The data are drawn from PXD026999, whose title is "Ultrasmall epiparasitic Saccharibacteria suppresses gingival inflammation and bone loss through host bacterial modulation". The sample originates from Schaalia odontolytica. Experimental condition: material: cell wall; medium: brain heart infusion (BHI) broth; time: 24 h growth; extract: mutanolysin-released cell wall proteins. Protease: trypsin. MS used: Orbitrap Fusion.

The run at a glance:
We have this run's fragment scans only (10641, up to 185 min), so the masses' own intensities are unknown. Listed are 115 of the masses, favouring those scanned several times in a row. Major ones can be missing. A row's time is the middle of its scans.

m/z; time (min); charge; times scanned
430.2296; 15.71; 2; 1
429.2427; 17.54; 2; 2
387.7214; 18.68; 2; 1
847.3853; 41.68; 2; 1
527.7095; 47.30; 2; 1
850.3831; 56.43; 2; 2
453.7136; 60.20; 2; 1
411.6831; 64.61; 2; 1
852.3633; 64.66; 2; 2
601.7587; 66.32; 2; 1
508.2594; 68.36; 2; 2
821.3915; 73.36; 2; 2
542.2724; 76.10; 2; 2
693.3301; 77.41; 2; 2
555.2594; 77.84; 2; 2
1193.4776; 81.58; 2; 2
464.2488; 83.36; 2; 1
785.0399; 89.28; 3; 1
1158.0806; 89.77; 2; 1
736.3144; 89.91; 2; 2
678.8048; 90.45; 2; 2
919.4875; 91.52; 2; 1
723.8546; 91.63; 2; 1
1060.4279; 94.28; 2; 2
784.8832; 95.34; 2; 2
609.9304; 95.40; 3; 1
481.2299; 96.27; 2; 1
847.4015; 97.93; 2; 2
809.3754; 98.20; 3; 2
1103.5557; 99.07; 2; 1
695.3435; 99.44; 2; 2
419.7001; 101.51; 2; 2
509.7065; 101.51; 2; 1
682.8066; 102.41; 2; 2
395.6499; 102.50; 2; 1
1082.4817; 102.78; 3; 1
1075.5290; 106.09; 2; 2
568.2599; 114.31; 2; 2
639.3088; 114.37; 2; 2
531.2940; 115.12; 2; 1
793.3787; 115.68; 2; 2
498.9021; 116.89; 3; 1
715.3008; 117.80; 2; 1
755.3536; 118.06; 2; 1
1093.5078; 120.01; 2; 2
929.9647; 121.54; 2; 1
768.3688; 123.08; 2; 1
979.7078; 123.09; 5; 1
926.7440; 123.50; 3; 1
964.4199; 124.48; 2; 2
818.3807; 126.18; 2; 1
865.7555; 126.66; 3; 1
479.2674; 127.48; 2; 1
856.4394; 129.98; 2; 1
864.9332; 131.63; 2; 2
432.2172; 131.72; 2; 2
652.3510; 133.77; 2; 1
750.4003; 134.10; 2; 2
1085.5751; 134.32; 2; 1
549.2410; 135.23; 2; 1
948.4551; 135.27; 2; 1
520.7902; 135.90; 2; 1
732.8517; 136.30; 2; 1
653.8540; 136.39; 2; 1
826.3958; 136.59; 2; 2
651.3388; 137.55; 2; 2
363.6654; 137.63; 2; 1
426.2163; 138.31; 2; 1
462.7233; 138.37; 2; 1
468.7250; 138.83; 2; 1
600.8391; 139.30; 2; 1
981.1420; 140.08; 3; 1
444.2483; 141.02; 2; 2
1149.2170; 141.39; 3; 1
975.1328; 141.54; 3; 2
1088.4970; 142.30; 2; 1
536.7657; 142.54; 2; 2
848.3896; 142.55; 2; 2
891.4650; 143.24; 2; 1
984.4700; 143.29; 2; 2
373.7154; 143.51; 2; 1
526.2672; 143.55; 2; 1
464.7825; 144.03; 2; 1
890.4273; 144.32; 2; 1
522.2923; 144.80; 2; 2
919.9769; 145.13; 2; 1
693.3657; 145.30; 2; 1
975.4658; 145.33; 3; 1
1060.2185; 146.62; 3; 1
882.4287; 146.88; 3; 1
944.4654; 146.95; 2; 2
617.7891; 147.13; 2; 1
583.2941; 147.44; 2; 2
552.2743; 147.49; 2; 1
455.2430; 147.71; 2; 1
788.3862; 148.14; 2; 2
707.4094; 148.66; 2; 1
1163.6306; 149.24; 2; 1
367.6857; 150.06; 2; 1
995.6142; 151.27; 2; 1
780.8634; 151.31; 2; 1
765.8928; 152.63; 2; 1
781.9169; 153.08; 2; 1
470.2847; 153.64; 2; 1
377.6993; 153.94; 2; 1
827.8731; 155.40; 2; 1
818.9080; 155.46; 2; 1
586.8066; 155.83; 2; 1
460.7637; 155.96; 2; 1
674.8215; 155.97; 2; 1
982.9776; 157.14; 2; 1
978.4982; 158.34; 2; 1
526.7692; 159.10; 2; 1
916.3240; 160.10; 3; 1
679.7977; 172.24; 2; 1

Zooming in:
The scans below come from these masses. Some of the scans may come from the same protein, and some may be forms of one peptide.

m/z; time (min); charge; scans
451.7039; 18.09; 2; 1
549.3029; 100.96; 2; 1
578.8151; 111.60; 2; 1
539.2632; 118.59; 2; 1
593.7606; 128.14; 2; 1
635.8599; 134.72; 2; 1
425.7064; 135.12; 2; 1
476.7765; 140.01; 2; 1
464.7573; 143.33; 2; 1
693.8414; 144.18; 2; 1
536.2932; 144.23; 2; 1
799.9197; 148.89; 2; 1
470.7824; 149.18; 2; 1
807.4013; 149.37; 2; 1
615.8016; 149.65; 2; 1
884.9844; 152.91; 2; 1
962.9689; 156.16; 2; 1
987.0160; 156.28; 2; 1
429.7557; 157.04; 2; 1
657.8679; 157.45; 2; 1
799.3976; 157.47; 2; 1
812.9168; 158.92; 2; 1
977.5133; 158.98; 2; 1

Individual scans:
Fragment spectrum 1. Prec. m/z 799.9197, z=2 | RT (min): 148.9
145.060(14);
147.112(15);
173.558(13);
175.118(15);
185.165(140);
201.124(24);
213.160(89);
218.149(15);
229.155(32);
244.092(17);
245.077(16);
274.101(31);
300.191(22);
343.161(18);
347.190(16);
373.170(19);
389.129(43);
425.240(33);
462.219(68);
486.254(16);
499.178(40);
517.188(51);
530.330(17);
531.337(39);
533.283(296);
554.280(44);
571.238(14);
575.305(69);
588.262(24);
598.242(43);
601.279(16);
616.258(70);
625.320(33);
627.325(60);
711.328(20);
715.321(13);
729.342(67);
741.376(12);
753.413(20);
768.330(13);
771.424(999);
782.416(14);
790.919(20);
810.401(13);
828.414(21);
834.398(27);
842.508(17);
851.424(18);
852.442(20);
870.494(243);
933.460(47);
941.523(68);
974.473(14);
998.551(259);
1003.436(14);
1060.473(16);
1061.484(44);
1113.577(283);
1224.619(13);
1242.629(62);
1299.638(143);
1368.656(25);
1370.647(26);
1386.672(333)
Leading candidate: VLSGEDGAVPVIDEAK, 0.99
Fragment assignments: 771.424 y7, 1386.672 y14, 1113.577 y11, 998.551 y10, 870.494 y8, 1299.638 y13, 185.165 a2, 213.160 b2, 575.305 y5, 462.219 y4, 941.523 y9, 729.342 b8, 1242.629 y12, 554.280 internal PVIDE, 389.129 internal SGED, 425.240 internal PVID, 625.320 internal PVIDEA, 274.101 internal SGE, 1368.656 y14-H2O, 201.124 y2-NH3, 300.191 b3, 828.414 b9, 711.328 b8-H2O, 753.413 y7-H2O, 790.919 parent-H2O++, 343.161 internal DGAV, 244.092 internal DGA, 601.279 b6, 245.077 internal ED, 347.190 y3, 486.254 b5, 147.112 y1, 218.149 y2, 145.060 internal SG, 810.401 b9-H2O, 1224.619 y12-H2O, 741.376 y15-H2O++

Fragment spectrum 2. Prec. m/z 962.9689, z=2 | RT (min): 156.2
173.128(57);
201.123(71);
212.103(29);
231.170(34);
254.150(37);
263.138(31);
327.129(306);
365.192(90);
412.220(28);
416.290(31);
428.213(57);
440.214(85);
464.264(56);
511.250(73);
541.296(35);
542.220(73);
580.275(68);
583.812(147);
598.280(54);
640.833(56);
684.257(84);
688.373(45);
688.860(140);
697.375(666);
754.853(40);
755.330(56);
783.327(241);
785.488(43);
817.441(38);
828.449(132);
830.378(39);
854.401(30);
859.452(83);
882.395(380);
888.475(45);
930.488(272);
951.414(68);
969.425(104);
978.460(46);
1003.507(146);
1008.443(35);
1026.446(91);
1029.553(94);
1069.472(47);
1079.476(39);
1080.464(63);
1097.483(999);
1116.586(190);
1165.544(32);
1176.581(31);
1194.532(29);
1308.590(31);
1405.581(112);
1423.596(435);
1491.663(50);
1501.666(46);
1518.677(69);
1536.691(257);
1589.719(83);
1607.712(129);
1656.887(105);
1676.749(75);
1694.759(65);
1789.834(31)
Leading candidate: NDTDTHVVSGAPNDLASLV, 0.99
Fragment assignments: 1097.483 b11, 1423.596 b14, 882.395 b8, 327.129 internal PND, 1536.691 b15, 783.327 b7, 828.449 y8, 969.425 b9, 1026.446 b10, 440.214 internal PNDL, 684.257 b6, 1589.719 b16-H2O, 1676.749 b17-H2O, 511.250 internal PNDLA, 201.123 internal SL, 1518.677 b15-H2O, 951.414 b9-H2O, 1694.759 b17, 1080.464 b11-NH3, 173.128 internal SL-CO, 755.330 a7, 598.280 internal PNDLAS, 1079.476 b11-H2O, 1008.443 b10-H2O, 231.170 y2, 1789.834 b18-H2O, 1308.590 b13, 854.401 a8, 1194.532 b12, 212.103 internal PN

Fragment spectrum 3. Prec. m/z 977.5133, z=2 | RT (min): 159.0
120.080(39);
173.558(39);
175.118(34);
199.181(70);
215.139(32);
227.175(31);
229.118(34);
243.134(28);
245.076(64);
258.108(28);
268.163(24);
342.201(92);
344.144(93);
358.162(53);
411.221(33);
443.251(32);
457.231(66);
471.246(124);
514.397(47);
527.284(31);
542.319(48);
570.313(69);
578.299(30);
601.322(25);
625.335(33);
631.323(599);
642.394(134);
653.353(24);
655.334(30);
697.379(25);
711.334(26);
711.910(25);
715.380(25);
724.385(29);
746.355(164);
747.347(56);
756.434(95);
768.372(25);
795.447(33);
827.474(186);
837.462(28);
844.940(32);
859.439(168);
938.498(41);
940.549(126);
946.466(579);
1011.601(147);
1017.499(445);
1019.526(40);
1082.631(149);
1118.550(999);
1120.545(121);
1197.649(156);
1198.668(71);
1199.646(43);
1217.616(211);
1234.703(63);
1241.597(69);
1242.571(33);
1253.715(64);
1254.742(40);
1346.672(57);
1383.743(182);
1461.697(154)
Leading candidate: LEAEGAWDAALANPGVLTR, 0.90
Fragment assignments: 827.474 y8, 1383.743 y13, 1197.649 y12, 1082.631 y11, 1011.601 y10, 642.394 y6, 940.549 y9, 756.434 y7, 175.118 y1, 215.139 a2, 243.134 b2

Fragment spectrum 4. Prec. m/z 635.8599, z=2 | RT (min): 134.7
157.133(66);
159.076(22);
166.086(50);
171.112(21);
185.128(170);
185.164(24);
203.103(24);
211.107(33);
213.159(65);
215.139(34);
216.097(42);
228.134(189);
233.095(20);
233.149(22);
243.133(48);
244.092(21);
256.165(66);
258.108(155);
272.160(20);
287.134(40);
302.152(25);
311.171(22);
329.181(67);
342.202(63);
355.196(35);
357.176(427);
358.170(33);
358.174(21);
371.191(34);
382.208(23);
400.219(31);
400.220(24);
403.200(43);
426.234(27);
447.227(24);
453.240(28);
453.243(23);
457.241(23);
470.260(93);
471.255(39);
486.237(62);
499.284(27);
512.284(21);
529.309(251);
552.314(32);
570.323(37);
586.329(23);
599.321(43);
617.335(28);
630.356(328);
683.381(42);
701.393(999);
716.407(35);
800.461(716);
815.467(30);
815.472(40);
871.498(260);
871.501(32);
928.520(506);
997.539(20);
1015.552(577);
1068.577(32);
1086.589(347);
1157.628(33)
Leading candidate: LAASGAVATPVASR, 0.99
Fragment assignments: 701.393 y7, 800.461 y8, 1015.552 y11, 928.520 y10, 1086.589 y12, 630.356 y6, 871.498 y9, 529.309 y5, 228.134 internal GAV, 185.128 b2, 157.133 a2, 256.165 b3, 683.381 y7-H2O, 216.097 internal ASG, 287.134 internal AASG, 471.255 b6, 570.323 b7, 355.196 internal PVAS, 1157.628 y13, 552.314 b7-H2O, 1068.577 y12-H2O, 400.219 b5, 453.243 b6-H2O, 382.208 b5-H2O, 159.076 internal AS, 512.284 y5-NH3, 171.112 internal AV, 997.539 y11-H2O, 272.160 internal VAT

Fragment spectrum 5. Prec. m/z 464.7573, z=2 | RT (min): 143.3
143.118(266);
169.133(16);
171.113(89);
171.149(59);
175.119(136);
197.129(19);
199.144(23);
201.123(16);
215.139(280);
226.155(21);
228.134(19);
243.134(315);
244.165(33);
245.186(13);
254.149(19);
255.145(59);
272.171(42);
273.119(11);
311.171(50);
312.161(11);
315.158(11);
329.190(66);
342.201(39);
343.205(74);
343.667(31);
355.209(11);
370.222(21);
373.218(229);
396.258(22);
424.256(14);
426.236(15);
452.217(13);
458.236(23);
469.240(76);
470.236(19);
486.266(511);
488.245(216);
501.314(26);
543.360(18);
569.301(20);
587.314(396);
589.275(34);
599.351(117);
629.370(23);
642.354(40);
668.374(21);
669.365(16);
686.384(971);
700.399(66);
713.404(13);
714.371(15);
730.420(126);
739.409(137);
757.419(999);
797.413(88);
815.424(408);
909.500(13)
Leading candidate: IEVVDTPR, 0.99
Fragment assignments: 686.384 y6, 815.424 y7, 587.314 y5, 243.134 b2, 215.139 a2, 373.218 y3, 488.245 y4, 175.119 y1, 797.413 y7-H2O, 255.145 y2-NH3, 171.149 internal VV-CO, 272.171 y2, 342.201 b3, 199.144 internal VV, 668.374 y6-H2O, 569.301 y5-H2O, 470.236 y4-H2O, 355.209 y3-H2O

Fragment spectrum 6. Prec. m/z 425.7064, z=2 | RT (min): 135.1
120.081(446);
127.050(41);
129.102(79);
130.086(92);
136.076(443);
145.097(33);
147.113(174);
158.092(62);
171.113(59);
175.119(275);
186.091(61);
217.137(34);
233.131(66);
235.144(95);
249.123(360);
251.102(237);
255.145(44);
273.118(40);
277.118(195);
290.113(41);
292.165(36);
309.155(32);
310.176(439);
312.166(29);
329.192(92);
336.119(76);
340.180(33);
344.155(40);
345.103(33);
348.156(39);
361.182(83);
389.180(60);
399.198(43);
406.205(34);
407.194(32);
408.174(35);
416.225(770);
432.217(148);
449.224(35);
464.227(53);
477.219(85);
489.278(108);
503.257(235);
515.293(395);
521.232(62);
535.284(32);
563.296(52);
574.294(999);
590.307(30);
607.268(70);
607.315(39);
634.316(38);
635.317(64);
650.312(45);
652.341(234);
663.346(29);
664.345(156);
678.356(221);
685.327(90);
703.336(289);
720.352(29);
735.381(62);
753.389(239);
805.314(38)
Leading candidate: FEAAAADR, 0.99
Fragment assignments: 574.294 y6, 120.081 imm F, 249.123 a2, 703.336 y7, 175.119 y1, 503.257 y5, 277.118 b2, 432.217 y4, 685.327 y7-H2O, 361.182 y3, 158.092 y1-NH3, 273.118 y2-NH3, 344.155 y3-NH3, 348.156 b3

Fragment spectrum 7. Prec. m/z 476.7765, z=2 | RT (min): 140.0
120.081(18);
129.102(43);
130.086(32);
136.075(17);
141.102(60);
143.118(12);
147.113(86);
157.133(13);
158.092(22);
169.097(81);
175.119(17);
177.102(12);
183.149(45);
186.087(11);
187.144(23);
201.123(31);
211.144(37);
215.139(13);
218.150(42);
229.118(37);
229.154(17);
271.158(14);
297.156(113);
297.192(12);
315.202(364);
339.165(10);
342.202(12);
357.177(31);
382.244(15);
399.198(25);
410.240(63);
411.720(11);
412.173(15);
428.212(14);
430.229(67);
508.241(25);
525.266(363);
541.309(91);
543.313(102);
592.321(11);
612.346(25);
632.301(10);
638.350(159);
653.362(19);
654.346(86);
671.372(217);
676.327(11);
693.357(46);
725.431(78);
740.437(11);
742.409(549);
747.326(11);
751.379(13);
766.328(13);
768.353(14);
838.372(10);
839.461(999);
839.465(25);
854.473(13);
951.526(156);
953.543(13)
Leading candidate: IPAQIDPAK, 0.99
Fragment assignments: 839.461 y8, 742.409 y7, 315.202 y3, 525.266 internal PAQID, 671.372 y6, 638.350 b6, 297.156 internal PAQ, 543.313 y5, 147.113 y1, 654.346 y6-NH3, 169.097 internal PA, 430.229 y4, 410.240 b4, 141.102 internal PA-CO, 183.149 a2, 129.102 y1-H2O, 218.150 y2, 211.144 b2, 229.118 internal ID, 130.086 y1-NH3, 357.177 internal QID, 201.123 y2-NH3, 653.362 y6-H2O, 382.244 a4, 428.212 internal AQID, 297.192 y3-H2O, 411.720 y8-NH3++

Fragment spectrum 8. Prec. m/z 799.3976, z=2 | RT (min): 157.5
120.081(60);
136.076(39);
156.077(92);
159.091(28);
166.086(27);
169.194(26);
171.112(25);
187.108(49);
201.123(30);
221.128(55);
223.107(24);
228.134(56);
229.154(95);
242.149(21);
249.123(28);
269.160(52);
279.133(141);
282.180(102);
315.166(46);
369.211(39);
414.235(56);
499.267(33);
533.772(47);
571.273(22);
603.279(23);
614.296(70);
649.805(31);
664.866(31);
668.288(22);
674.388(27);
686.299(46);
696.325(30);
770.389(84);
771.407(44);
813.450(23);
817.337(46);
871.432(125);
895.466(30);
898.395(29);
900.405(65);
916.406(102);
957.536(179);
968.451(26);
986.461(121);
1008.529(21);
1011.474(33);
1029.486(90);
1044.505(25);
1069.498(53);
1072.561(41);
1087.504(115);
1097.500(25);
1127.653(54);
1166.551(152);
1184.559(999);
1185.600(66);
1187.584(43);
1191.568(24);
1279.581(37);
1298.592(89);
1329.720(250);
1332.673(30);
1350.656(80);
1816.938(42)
Leading candidate: VSLNPTDTGVDMVIH, 0.99
Fragment assignments: 1184.559 y11, 1166.551 y11-H2O, 871.432 y8, 986.461 y9, 1087.504 y10, 282.180 b3-H2O, 156.077 y1, 1298.592 y12, 770.389 y7, 614.296 y5, 414.235 b4, 228.134 internal LN, 1069.498 y10-H2O, 269.160 y2, 187.108 b2, 315.166 internal SLN, 499.267 y4, 649.805 y12++, 201.123 internal SL, 968.451 y9-H2O, 571.273 internal PTDTGV

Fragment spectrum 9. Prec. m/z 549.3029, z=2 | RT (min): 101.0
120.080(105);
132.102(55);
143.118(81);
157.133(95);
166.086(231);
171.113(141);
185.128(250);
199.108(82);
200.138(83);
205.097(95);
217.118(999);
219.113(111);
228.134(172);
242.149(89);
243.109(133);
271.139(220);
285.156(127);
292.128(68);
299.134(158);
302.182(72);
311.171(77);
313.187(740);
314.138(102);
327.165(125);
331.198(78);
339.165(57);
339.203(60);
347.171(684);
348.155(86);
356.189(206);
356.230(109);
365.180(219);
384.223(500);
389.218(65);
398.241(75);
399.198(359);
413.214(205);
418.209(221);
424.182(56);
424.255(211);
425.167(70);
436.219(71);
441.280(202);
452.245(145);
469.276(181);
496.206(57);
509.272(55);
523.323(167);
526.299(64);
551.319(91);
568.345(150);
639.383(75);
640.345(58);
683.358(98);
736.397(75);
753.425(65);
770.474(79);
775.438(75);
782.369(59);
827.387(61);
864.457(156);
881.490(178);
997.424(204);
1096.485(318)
Leading candidate: AGLNIVANQPT, 0.99
Fragment assignments: 217.118 y2, 356.189 b4, 413.214 internal VANQ, 441.280 a5, 469.276 b5, 881.490 b9, 864.457 b9-NH3, 568.345 b6, 452.245 b5-NH3, 285.156 internal GLN, 327.165 y3-H2O, 551.319 b6-NH3, 242.149 b3, 199.108 y2-H2O, 639.383 b7, 398.241 internal GLNI, 736.397 b8-NH3, 753.425 b8, 339.165 b4-NH3

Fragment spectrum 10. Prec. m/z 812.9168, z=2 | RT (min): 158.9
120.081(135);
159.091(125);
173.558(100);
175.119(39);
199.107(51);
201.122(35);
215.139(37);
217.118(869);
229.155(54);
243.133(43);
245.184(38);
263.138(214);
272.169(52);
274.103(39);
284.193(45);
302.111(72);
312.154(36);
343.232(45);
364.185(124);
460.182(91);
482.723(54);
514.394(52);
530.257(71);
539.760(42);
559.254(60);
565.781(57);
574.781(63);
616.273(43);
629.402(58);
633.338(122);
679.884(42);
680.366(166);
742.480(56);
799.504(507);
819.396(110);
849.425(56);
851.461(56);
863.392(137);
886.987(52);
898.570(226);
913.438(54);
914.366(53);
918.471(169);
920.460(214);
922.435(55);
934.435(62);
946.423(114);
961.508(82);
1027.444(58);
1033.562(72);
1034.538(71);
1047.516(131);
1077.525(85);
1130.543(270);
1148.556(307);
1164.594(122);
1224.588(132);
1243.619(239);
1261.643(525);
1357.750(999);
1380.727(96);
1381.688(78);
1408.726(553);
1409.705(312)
Leading candidate: LAPVDHGEVETLFPT, 0.99
Fragment assignments: 217.118 y2, 1408.726 b13, 1261.643 b12, 1148.556 b11, 1130.543 b11-H2O, 1243.619 b12-H2O, 918.471 b9, 120.081 imm F, 1047.516 b10, 364.185 y3, 633.338 b6, 819.396 b8, 574.781 b11++, 565.781 b11-H2O++, 199.107 y2-H2O, 215.139 internal TL, 312.154 internal PVD

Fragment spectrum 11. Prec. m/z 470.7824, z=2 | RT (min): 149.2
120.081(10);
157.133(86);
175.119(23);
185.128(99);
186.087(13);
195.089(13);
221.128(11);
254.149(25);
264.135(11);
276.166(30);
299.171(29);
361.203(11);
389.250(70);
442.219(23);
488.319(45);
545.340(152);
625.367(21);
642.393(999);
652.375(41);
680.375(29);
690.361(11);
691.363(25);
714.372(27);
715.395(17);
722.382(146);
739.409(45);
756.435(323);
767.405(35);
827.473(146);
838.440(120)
Against scan 3, this peptide measures about 1013.46 Da lighter. The peaks in common include scan 3's y1, y6, y7 and y8.
Leading candidate: LANPGVLTR, 0.99
Fragment assignments: 642.393 y6, 756.435 y7, 545.340 y5, 827.473 y8, 185.128 b2, 157.133 a2, 389.250 y3, 739.409 y7-NH3, 488.319 y4, 276.166 y2, 299.171 b3, 254.149 internal PGV, 175.119 y1, 625.367 y6-NH3, 186.087 internal AN

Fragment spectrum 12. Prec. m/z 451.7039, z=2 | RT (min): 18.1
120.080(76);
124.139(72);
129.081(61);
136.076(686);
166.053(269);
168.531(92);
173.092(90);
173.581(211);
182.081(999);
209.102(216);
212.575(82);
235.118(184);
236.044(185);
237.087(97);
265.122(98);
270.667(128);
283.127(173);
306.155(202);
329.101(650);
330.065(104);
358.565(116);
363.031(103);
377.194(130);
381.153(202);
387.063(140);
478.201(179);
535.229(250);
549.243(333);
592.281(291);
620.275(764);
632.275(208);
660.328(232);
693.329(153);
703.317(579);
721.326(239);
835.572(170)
Leading candidate: APHAGDATY, 0.99
Fragment assignments: 182.081 y1, 620.275 b7, 136.076 imm Y, 703.317 b8-H2O, 549.243 b6, 592.281 a7, 721.326 b8, 209.102 internal HA, 306.155 b3, 381.153 internal HAGD, 235.118 internal PH, 478.201 internal PHAGD, 283.127 y2, 693.329 a8, 377.194 b4, 265.122 y2-H2O, 173.092 internal AT

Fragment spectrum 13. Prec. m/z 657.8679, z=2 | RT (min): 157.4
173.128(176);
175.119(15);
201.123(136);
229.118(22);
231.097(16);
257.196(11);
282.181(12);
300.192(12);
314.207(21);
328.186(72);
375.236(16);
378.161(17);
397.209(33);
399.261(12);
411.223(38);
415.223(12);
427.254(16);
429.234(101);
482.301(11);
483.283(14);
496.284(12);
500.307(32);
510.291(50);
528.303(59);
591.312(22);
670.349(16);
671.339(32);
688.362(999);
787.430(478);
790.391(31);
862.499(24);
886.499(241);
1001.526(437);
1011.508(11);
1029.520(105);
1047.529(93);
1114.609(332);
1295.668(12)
Leading candidate: SILDVVPSETVR, 0.99
Fragment assignments: 688.362 y6, 787.430 y7, 1001.526 y9, 1114.609 y10, 886.499 y8, 173.128 a2, 201.123 b2, 429.234 b4, 328.186 internal LDV, 528.303 b5, 510.291 b5-H2O, 411.223 b4-H2O, 500.307 a5, 671.339 y6-NH3, 591.312 y5, 229.118 internal LD, 314.207 b3, 375.236 y3, 231.097 internal ET, 670.349 y6-H2O, 427.254 internal LDVV, 175.119 y1

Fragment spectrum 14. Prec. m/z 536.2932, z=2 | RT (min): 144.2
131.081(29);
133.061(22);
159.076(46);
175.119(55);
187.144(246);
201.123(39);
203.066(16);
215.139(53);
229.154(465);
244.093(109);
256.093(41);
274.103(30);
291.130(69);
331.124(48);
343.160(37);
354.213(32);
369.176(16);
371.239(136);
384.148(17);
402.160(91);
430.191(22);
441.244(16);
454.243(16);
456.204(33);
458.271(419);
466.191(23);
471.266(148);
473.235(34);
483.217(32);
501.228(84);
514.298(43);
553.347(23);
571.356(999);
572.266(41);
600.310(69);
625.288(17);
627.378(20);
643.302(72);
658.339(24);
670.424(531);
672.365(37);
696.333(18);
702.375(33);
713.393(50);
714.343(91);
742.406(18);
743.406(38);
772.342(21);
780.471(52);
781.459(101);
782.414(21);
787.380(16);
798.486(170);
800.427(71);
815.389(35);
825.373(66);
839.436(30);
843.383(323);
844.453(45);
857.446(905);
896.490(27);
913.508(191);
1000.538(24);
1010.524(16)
Leading candidate: ASDQVLSPVR, 0.99
Fragment assignments: 571.356 y5, 670.424 y6, 458.271 y4, 913.508 y8, 798.486 y7, 371.239 y3, 244.093 internal DQ, 781.459 y7-NH3, 402.160 b4, 501.228 b5, 175.119 y1, 780.471 y7-H2O, 331.124 internal SDQ, 159.076 b2, 256.093 b3-H2O, 201.123 internal LS, 343.160 internal DQV, 473.235 a5, 354.213 y3-NH3, 483.217 b5-H2O, 274.103 b3, 131.081 a2, 896.490 y8-NH3, 1000.538 y9, 553.347 y5-H2O, 430.191 internal SDQV, 384.148 b4-H2O, 441.244 y4-NH3, 203.066 internal SD

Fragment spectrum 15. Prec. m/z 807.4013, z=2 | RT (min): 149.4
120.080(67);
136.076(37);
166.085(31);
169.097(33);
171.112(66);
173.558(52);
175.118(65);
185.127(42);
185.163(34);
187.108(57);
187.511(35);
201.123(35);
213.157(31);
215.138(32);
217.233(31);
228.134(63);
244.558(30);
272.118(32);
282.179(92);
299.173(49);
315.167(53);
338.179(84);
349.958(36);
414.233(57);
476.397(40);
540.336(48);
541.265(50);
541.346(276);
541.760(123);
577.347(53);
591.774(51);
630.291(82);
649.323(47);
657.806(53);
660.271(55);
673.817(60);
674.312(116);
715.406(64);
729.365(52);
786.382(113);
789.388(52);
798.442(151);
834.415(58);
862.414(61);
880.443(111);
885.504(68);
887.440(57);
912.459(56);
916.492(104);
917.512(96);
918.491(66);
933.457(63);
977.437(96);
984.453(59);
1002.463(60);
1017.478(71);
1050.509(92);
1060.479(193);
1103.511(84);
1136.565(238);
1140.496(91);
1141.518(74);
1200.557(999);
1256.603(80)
Compared with scan 8, the neutral mass is about 16.01 Da heavier. The peaks in common include that scan's b2 and b4. Moved by the same mass: scan 8's y5 to 630.291, y7 to 786.382, y8 to 887.440, y9 to 1002.463, y10 to 1103.511.
Leading candidate: VSLNPTDTGVDM(ox)VIH, 0.90
Fragment assignments: 1200.557 y11, 1136.565 y11-CH4SO, 786.382 y7, 282.179 b3-H2O, 1103.511 y10, 630.291 y5, 1002.463 y9, 984.453 y9-H2O, 887.440 y8, 414.233 b4, 187.108 b2, 315.167 internal SLN, 657.806 y12++, 729.365 y6, 591.774 y11-H2O++, 169.097 b2-H2O

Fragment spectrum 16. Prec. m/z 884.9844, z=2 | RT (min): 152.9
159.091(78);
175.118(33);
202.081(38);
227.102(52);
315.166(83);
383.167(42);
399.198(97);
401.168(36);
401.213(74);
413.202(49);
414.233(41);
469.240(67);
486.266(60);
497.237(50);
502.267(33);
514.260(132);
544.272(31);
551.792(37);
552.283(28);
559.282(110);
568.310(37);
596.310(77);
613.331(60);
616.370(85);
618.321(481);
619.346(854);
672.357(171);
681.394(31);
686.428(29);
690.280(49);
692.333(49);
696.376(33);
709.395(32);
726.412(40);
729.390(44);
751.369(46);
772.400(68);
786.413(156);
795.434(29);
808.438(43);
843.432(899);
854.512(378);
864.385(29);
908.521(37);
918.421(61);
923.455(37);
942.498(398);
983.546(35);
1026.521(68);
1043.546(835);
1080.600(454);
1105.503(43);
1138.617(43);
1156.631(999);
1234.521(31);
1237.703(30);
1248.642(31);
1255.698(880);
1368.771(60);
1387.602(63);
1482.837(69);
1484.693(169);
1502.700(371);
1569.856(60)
Leading candidate: AQSNIVLTVGGGIGTPER, 0.99
Fragment assignments: 1156.631 y12, 843.432 y9, 1255.698 y13, 619.346 y13-H2O++, 1043.546 y11, 942.498 y10, 786.413 y8, 514.260 b5, 559.282 y5, 315.166 internal SNI, 596.310 b6-NH3, 401.213 y3, 1482.837 y15, 1026.521 y11-NH3, 1569.856 y16, 613.331 b6, 486.266 a5, 227.102 internal PE, 497.237 b5-NH3, 729.390 y7, 1138.617 y12-H2O, 383.167 b4-H2O, 414.233 internal SNIV, 726.412 b7, 202.081 internal SN, 908.521 b9-H2O, 983.546 b10, 502.267 y4, 175.118 y1, 709.395 b7-NH3

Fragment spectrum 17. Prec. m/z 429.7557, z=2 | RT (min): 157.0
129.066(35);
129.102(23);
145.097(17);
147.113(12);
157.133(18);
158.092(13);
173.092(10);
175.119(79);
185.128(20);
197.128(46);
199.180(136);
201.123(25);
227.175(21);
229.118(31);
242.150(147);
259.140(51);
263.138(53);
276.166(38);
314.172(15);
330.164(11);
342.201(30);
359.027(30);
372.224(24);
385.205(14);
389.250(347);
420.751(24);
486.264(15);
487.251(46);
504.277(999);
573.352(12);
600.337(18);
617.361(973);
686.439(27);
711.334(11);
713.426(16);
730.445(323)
Leading candidate: GALIDLTR, 0.99
Fragment assignments: 504.277 y4, 617.361 y5, 389.250 y3, 730.445 y6, 242.150 b3, 199.180 internal LI-CO, 175.119 y1, 259.140 y2-NH3, 487.251 y4-NH3, 276.166 y2, 129.066 b2, 229.118 internal ID, 342.201 internal LID, 201.123 internal ID-CO, 372.224 y3-NH3, 420.751 parent-H2O++, 227.175 internal LI, 185.128 internal AL, 600.337 y5-NH3, 157.133 internal AL-CO, 486.264 y4-H2O, 158.092 y1-NH3, 330.164 internal DLT

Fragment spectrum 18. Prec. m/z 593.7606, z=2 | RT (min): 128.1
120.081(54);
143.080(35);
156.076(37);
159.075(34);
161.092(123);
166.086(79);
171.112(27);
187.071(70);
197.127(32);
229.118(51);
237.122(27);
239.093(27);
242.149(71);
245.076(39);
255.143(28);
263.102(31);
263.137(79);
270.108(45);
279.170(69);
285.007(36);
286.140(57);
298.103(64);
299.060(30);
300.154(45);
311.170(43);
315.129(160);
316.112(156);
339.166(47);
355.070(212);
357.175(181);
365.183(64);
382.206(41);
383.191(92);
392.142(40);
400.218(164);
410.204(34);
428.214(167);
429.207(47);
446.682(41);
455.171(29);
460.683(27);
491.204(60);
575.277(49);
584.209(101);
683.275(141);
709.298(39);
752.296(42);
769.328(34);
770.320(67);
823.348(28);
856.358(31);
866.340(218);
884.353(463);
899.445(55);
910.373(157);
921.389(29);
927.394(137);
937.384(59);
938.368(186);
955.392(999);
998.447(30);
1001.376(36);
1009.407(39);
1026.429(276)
Leading candidate: ADMHEVSNAAAA, 0.99
Fragment assignments: 955.392 b9, 884.353 b8, 1026.429 b10, 866.340 b8-H2O, 938.368 b9-NH3, 683.275 b6, 927.394 a9, 161.092 y2, 584.209 b5, 187.071 b2, 770.320 b7, 937.384 b9-H2O, 229.118 internal EV, 752.296 b7-H2O, 1009.407 b10-NH3, 143.080 y2-H2O, 159.075 a2, 856.358 a8, 455.171 b4

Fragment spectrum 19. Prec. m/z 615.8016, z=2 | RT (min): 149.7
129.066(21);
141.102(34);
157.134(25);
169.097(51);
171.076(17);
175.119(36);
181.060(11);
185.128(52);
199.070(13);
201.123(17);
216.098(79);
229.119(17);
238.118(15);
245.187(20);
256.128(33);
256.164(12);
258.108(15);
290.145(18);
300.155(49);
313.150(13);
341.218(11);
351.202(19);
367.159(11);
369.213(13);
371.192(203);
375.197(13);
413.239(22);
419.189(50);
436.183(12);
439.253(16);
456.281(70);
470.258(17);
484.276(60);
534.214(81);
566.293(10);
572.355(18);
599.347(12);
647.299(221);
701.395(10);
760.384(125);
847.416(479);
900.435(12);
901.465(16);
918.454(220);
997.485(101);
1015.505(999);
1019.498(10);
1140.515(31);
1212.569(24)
Leading candidate: TNPASILDEDR, 0.99
Fragment assignments: 1015.505 y9, 847.416 y7, 647.299 y5, 918.454 y8, 760.384 y6, 997.485 y9-H2O, 534.214 y4, 216.098 b2, 169.097 internal PA, 419.189 y3, 175.119 y1, 141.102 internal PA-CO, 256.128 internal PAS, 290.145 y2, 201.123 internal SI, 229.119 internal LD, 238.118 internal PAS-H2O, 313.150 b3, 199.070 b2-NH3, 369.213 internal PASI, 900.435 y8-H2O, 367.159 b4-NH3, 566.293 b6-H2O

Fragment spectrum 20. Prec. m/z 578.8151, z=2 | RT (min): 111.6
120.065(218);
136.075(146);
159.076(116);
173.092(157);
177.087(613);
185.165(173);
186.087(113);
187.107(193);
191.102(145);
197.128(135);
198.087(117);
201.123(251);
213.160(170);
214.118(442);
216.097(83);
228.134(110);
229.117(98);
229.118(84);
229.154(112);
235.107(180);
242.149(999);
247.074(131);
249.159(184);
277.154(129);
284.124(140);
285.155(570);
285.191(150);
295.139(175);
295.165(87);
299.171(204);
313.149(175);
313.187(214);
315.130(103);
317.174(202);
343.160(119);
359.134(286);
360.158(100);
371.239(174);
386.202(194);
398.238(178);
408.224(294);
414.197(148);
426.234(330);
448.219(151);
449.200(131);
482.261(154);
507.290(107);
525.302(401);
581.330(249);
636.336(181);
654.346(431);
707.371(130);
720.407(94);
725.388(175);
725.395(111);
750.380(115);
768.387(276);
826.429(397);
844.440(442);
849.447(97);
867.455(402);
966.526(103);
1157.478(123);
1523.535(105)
Leading candidate: ASGAPIDGVVISA, 0.85; anything else, 0.15
Fragment assignments: 177.087 y2, 867.455 b10, 768.387 b9, 198.087 b3-H2O, 159.076 b2, 750.380 b9-H2O, 849.447 b10-H2O, 216.097 b3

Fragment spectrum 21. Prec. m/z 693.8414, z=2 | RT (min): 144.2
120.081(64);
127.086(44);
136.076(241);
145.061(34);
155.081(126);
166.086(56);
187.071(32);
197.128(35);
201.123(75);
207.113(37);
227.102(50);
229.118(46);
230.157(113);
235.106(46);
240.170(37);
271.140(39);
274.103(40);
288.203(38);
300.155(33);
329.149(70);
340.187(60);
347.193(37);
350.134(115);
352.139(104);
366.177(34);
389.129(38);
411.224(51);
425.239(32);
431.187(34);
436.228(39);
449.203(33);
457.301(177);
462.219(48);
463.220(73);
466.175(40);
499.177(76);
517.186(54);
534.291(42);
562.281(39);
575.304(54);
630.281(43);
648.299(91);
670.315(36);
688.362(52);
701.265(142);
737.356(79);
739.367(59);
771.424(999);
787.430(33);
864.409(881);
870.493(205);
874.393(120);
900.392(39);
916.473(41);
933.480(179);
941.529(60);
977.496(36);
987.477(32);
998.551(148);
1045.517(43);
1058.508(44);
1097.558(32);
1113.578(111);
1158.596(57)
Compared with scan 1, this peptide measures about 212.16 Da lighter. Recurring here: scan 1's y3, y4, y5, y7, y8, y9, y10 and y11. Moved by the same mass: scan 1's b5 to 274.103 (b3 here), b6 to 389.129 (b4 here), b8 to 517.186 (b6 here).
Leading candidate: SGEDGAVPVIDEAK, 0.99
Fragment assignments: 771.424 y7, 870.493 y8, 998.551 y10, 1113.578 y11, 499.177 b6-H2O, 201.123 y2-NH3, 941.529 y9, 517.186 b6, 575.304 y5, 462.219 y4, 274.103 b3, 389.129 b4, 347.193 y3, 145.061 b2, 425.239 internal PVID

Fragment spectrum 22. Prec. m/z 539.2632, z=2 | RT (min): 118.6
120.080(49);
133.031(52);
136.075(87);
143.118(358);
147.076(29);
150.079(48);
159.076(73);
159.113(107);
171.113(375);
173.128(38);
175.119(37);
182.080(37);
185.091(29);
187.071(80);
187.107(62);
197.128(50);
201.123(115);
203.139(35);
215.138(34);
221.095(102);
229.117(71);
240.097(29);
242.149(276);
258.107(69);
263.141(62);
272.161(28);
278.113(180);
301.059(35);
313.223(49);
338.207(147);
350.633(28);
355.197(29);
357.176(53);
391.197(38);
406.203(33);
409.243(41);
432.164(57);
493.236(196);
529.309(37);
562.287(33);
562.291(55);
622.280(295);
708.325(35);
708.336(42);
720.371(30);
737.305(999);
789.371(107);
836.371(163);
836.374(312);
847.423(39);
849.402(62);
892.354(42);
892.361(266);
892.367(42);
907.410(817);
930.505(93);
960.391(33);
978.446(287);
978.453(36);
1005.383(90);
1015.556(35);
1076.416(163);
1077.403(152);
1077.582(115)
Leading candidate: VAAVDESSSGR, 0.99
Fragment assignments: 737.305 y7, 907.410 y9, 171.113 b2, 143.118 a2, 836.374 y8, 622.280 y6, 978.446 y10, 242.149 b3, 493.236 y5, 357.176 internal AAVD, 175.119 y1, 406.203 y4

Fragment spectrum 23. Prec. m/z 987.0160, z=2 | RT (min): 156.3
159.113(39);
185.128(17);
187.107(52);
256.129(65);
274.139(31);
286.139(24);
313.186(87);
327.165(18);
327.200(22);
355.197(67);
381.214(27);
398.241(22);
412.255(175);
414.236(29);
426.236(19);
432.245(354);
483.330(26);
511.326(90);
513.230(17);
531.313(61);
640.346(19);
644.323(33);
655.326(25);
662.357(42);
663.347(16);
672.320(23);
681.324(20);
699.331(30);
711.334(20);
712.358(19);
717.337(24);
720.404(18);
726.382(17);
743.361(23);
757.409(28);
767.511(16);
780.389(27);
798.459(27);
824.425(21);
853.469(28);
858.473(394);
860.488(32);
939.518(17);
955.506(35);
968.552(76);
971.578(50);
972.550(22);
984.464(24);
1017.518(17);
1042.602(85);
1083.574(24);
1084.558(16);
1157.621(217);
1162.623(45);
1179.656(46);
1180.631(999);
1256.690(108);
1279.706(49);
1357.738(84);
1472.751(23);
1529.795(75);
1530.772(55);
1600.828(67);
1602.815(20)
Leading candidate: SVSVAGDTVDALPVMVPSTK, 0.99
Fragment assignments: 858.473 y8, 432.245 y4, 1157.621 y11, 1256.690 y12, 1042.602 y10, 1357.738 y13, 1529.795 y15, 1600.828 y16, 355.197 b4-H2O, 256.129 b3-H2O, 531.313 y5, 187.107 b2, 662.357 y6, 159.113 a2, 274.139 b3, 699.331 b8-H2O, 414.236 y4-H2O, 984.464 b11-H2O, 286.139 internal VDA, 717.337 b8, 426.236 b5-H2O, 185.128 internal AL

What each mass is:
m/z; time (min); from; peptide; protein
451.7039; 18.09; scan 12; APHAGDATY; ACP S-malonyltransferase (A0A0V8RSX2)
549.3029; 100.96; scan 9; AGLNIVANQPT; ACP S-malonyltransferase (A0A0V8RSX2)
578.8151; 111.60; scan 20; ASGAPIDGVVISA; ACP S-malonyltransferase (A0A0V8RSX2)
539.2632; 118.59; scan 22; VAAVDESSSGR; ACP S-malonyltransferase (A0A0V8RSX2)
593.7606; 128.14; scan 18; ADMHEVSNAAAA; ACP S-malonyltransferase (A0A0V8RSX2)
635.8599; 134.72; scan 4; LAASGAVATPVASR; ACP S-malonyltransferase (A0A0V8RSX2)
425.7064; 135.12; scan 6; FEAAAADR; ACP S-malonyltransferase (A0A0V8RSX2)
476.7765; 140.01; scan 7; IPAQIDPAK; ACP S-malonyltransferase (A0A0V8RSX2)
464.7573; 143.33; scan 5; IEVVDTPR; ACP S-malonyltransferase (A0A0V8RSX2)
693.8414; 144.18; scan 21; SGEDGAVPVIDEAK; ACP S-malonyltransferase (A0A0V8RSX2)
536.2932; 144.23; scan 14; ASDQVLSPVR; ACP S-malonyltransferase (A0A0V8RSX2)
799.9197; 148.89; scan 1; VLSGEDGAVPVIDEAK; ACP S-malonyltransferase (A0A0V8RSX2)
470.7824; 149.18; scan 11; LANPGVLTR; ACP S-malonyltransferase (A0A0V8RSX2)
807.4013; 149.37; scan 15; VSLNPTDTGVDM(ox)VIH; ACP S-malonyltransferase (A0A0V8RSX2)
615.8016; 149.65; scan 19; TNPASILDEDR; ACP S-malonyltransferase (A0A0V8RSX2)
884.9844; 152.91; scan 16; AQSNIVLTVGGGIGTPER; ACP S-malonyltransferase (A0A0V8RSX2)
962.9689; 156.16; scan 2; NDTDTHVVSGAPNDLASLV; ACP S-malonyltransferase (A0A0V8RSX2)
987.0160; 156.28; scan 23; SVSVAGDTVDALPVMVPSTK; ACP S-malonyltransferase (A0A0V8RSX2)
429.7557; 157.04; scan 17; GALIDLTR; ACP S-malonyltransferase (A0A0V8RSX2)
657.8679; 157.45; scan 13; SILDVVPSETVR; ACP S-malonyltransferase (A0A0V8RSX2)
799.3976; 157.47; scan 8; VSLNPTDTGVDMVIH; ACP S-malonyltransferase (A0A0V8RSX2)
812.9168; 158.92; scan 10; LAPVDHGEVETLFPT; ACP S-malonyltransferase (A0A0V8RSX2)
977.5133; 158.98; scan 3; LEAEGAWDAALANPGVLTR; ACP S-malonyltransferase (A0A0V8RSX2)

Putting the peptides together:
- Scans 1, 2, 3, 4, 5, 6, 7, 8, 9, 10, 11, 12, 13, 14, 15, 16, 17, 18, 19, 20, 21, 22 and 23: 22 peptides of ACP S-malonyltransferase (APY09_06880, A0A0V8RSX2). These scans cover residues 46-55, 102-120, 169-177, 209-227, 480-492, 571-588, 667-678, 754-768, 871-892, 920-945, 970-985, 1002-1021, 1122-1132, 1177-1184, 1563-1571, 1594-1605 and 1608-1626 of its 3075 residues.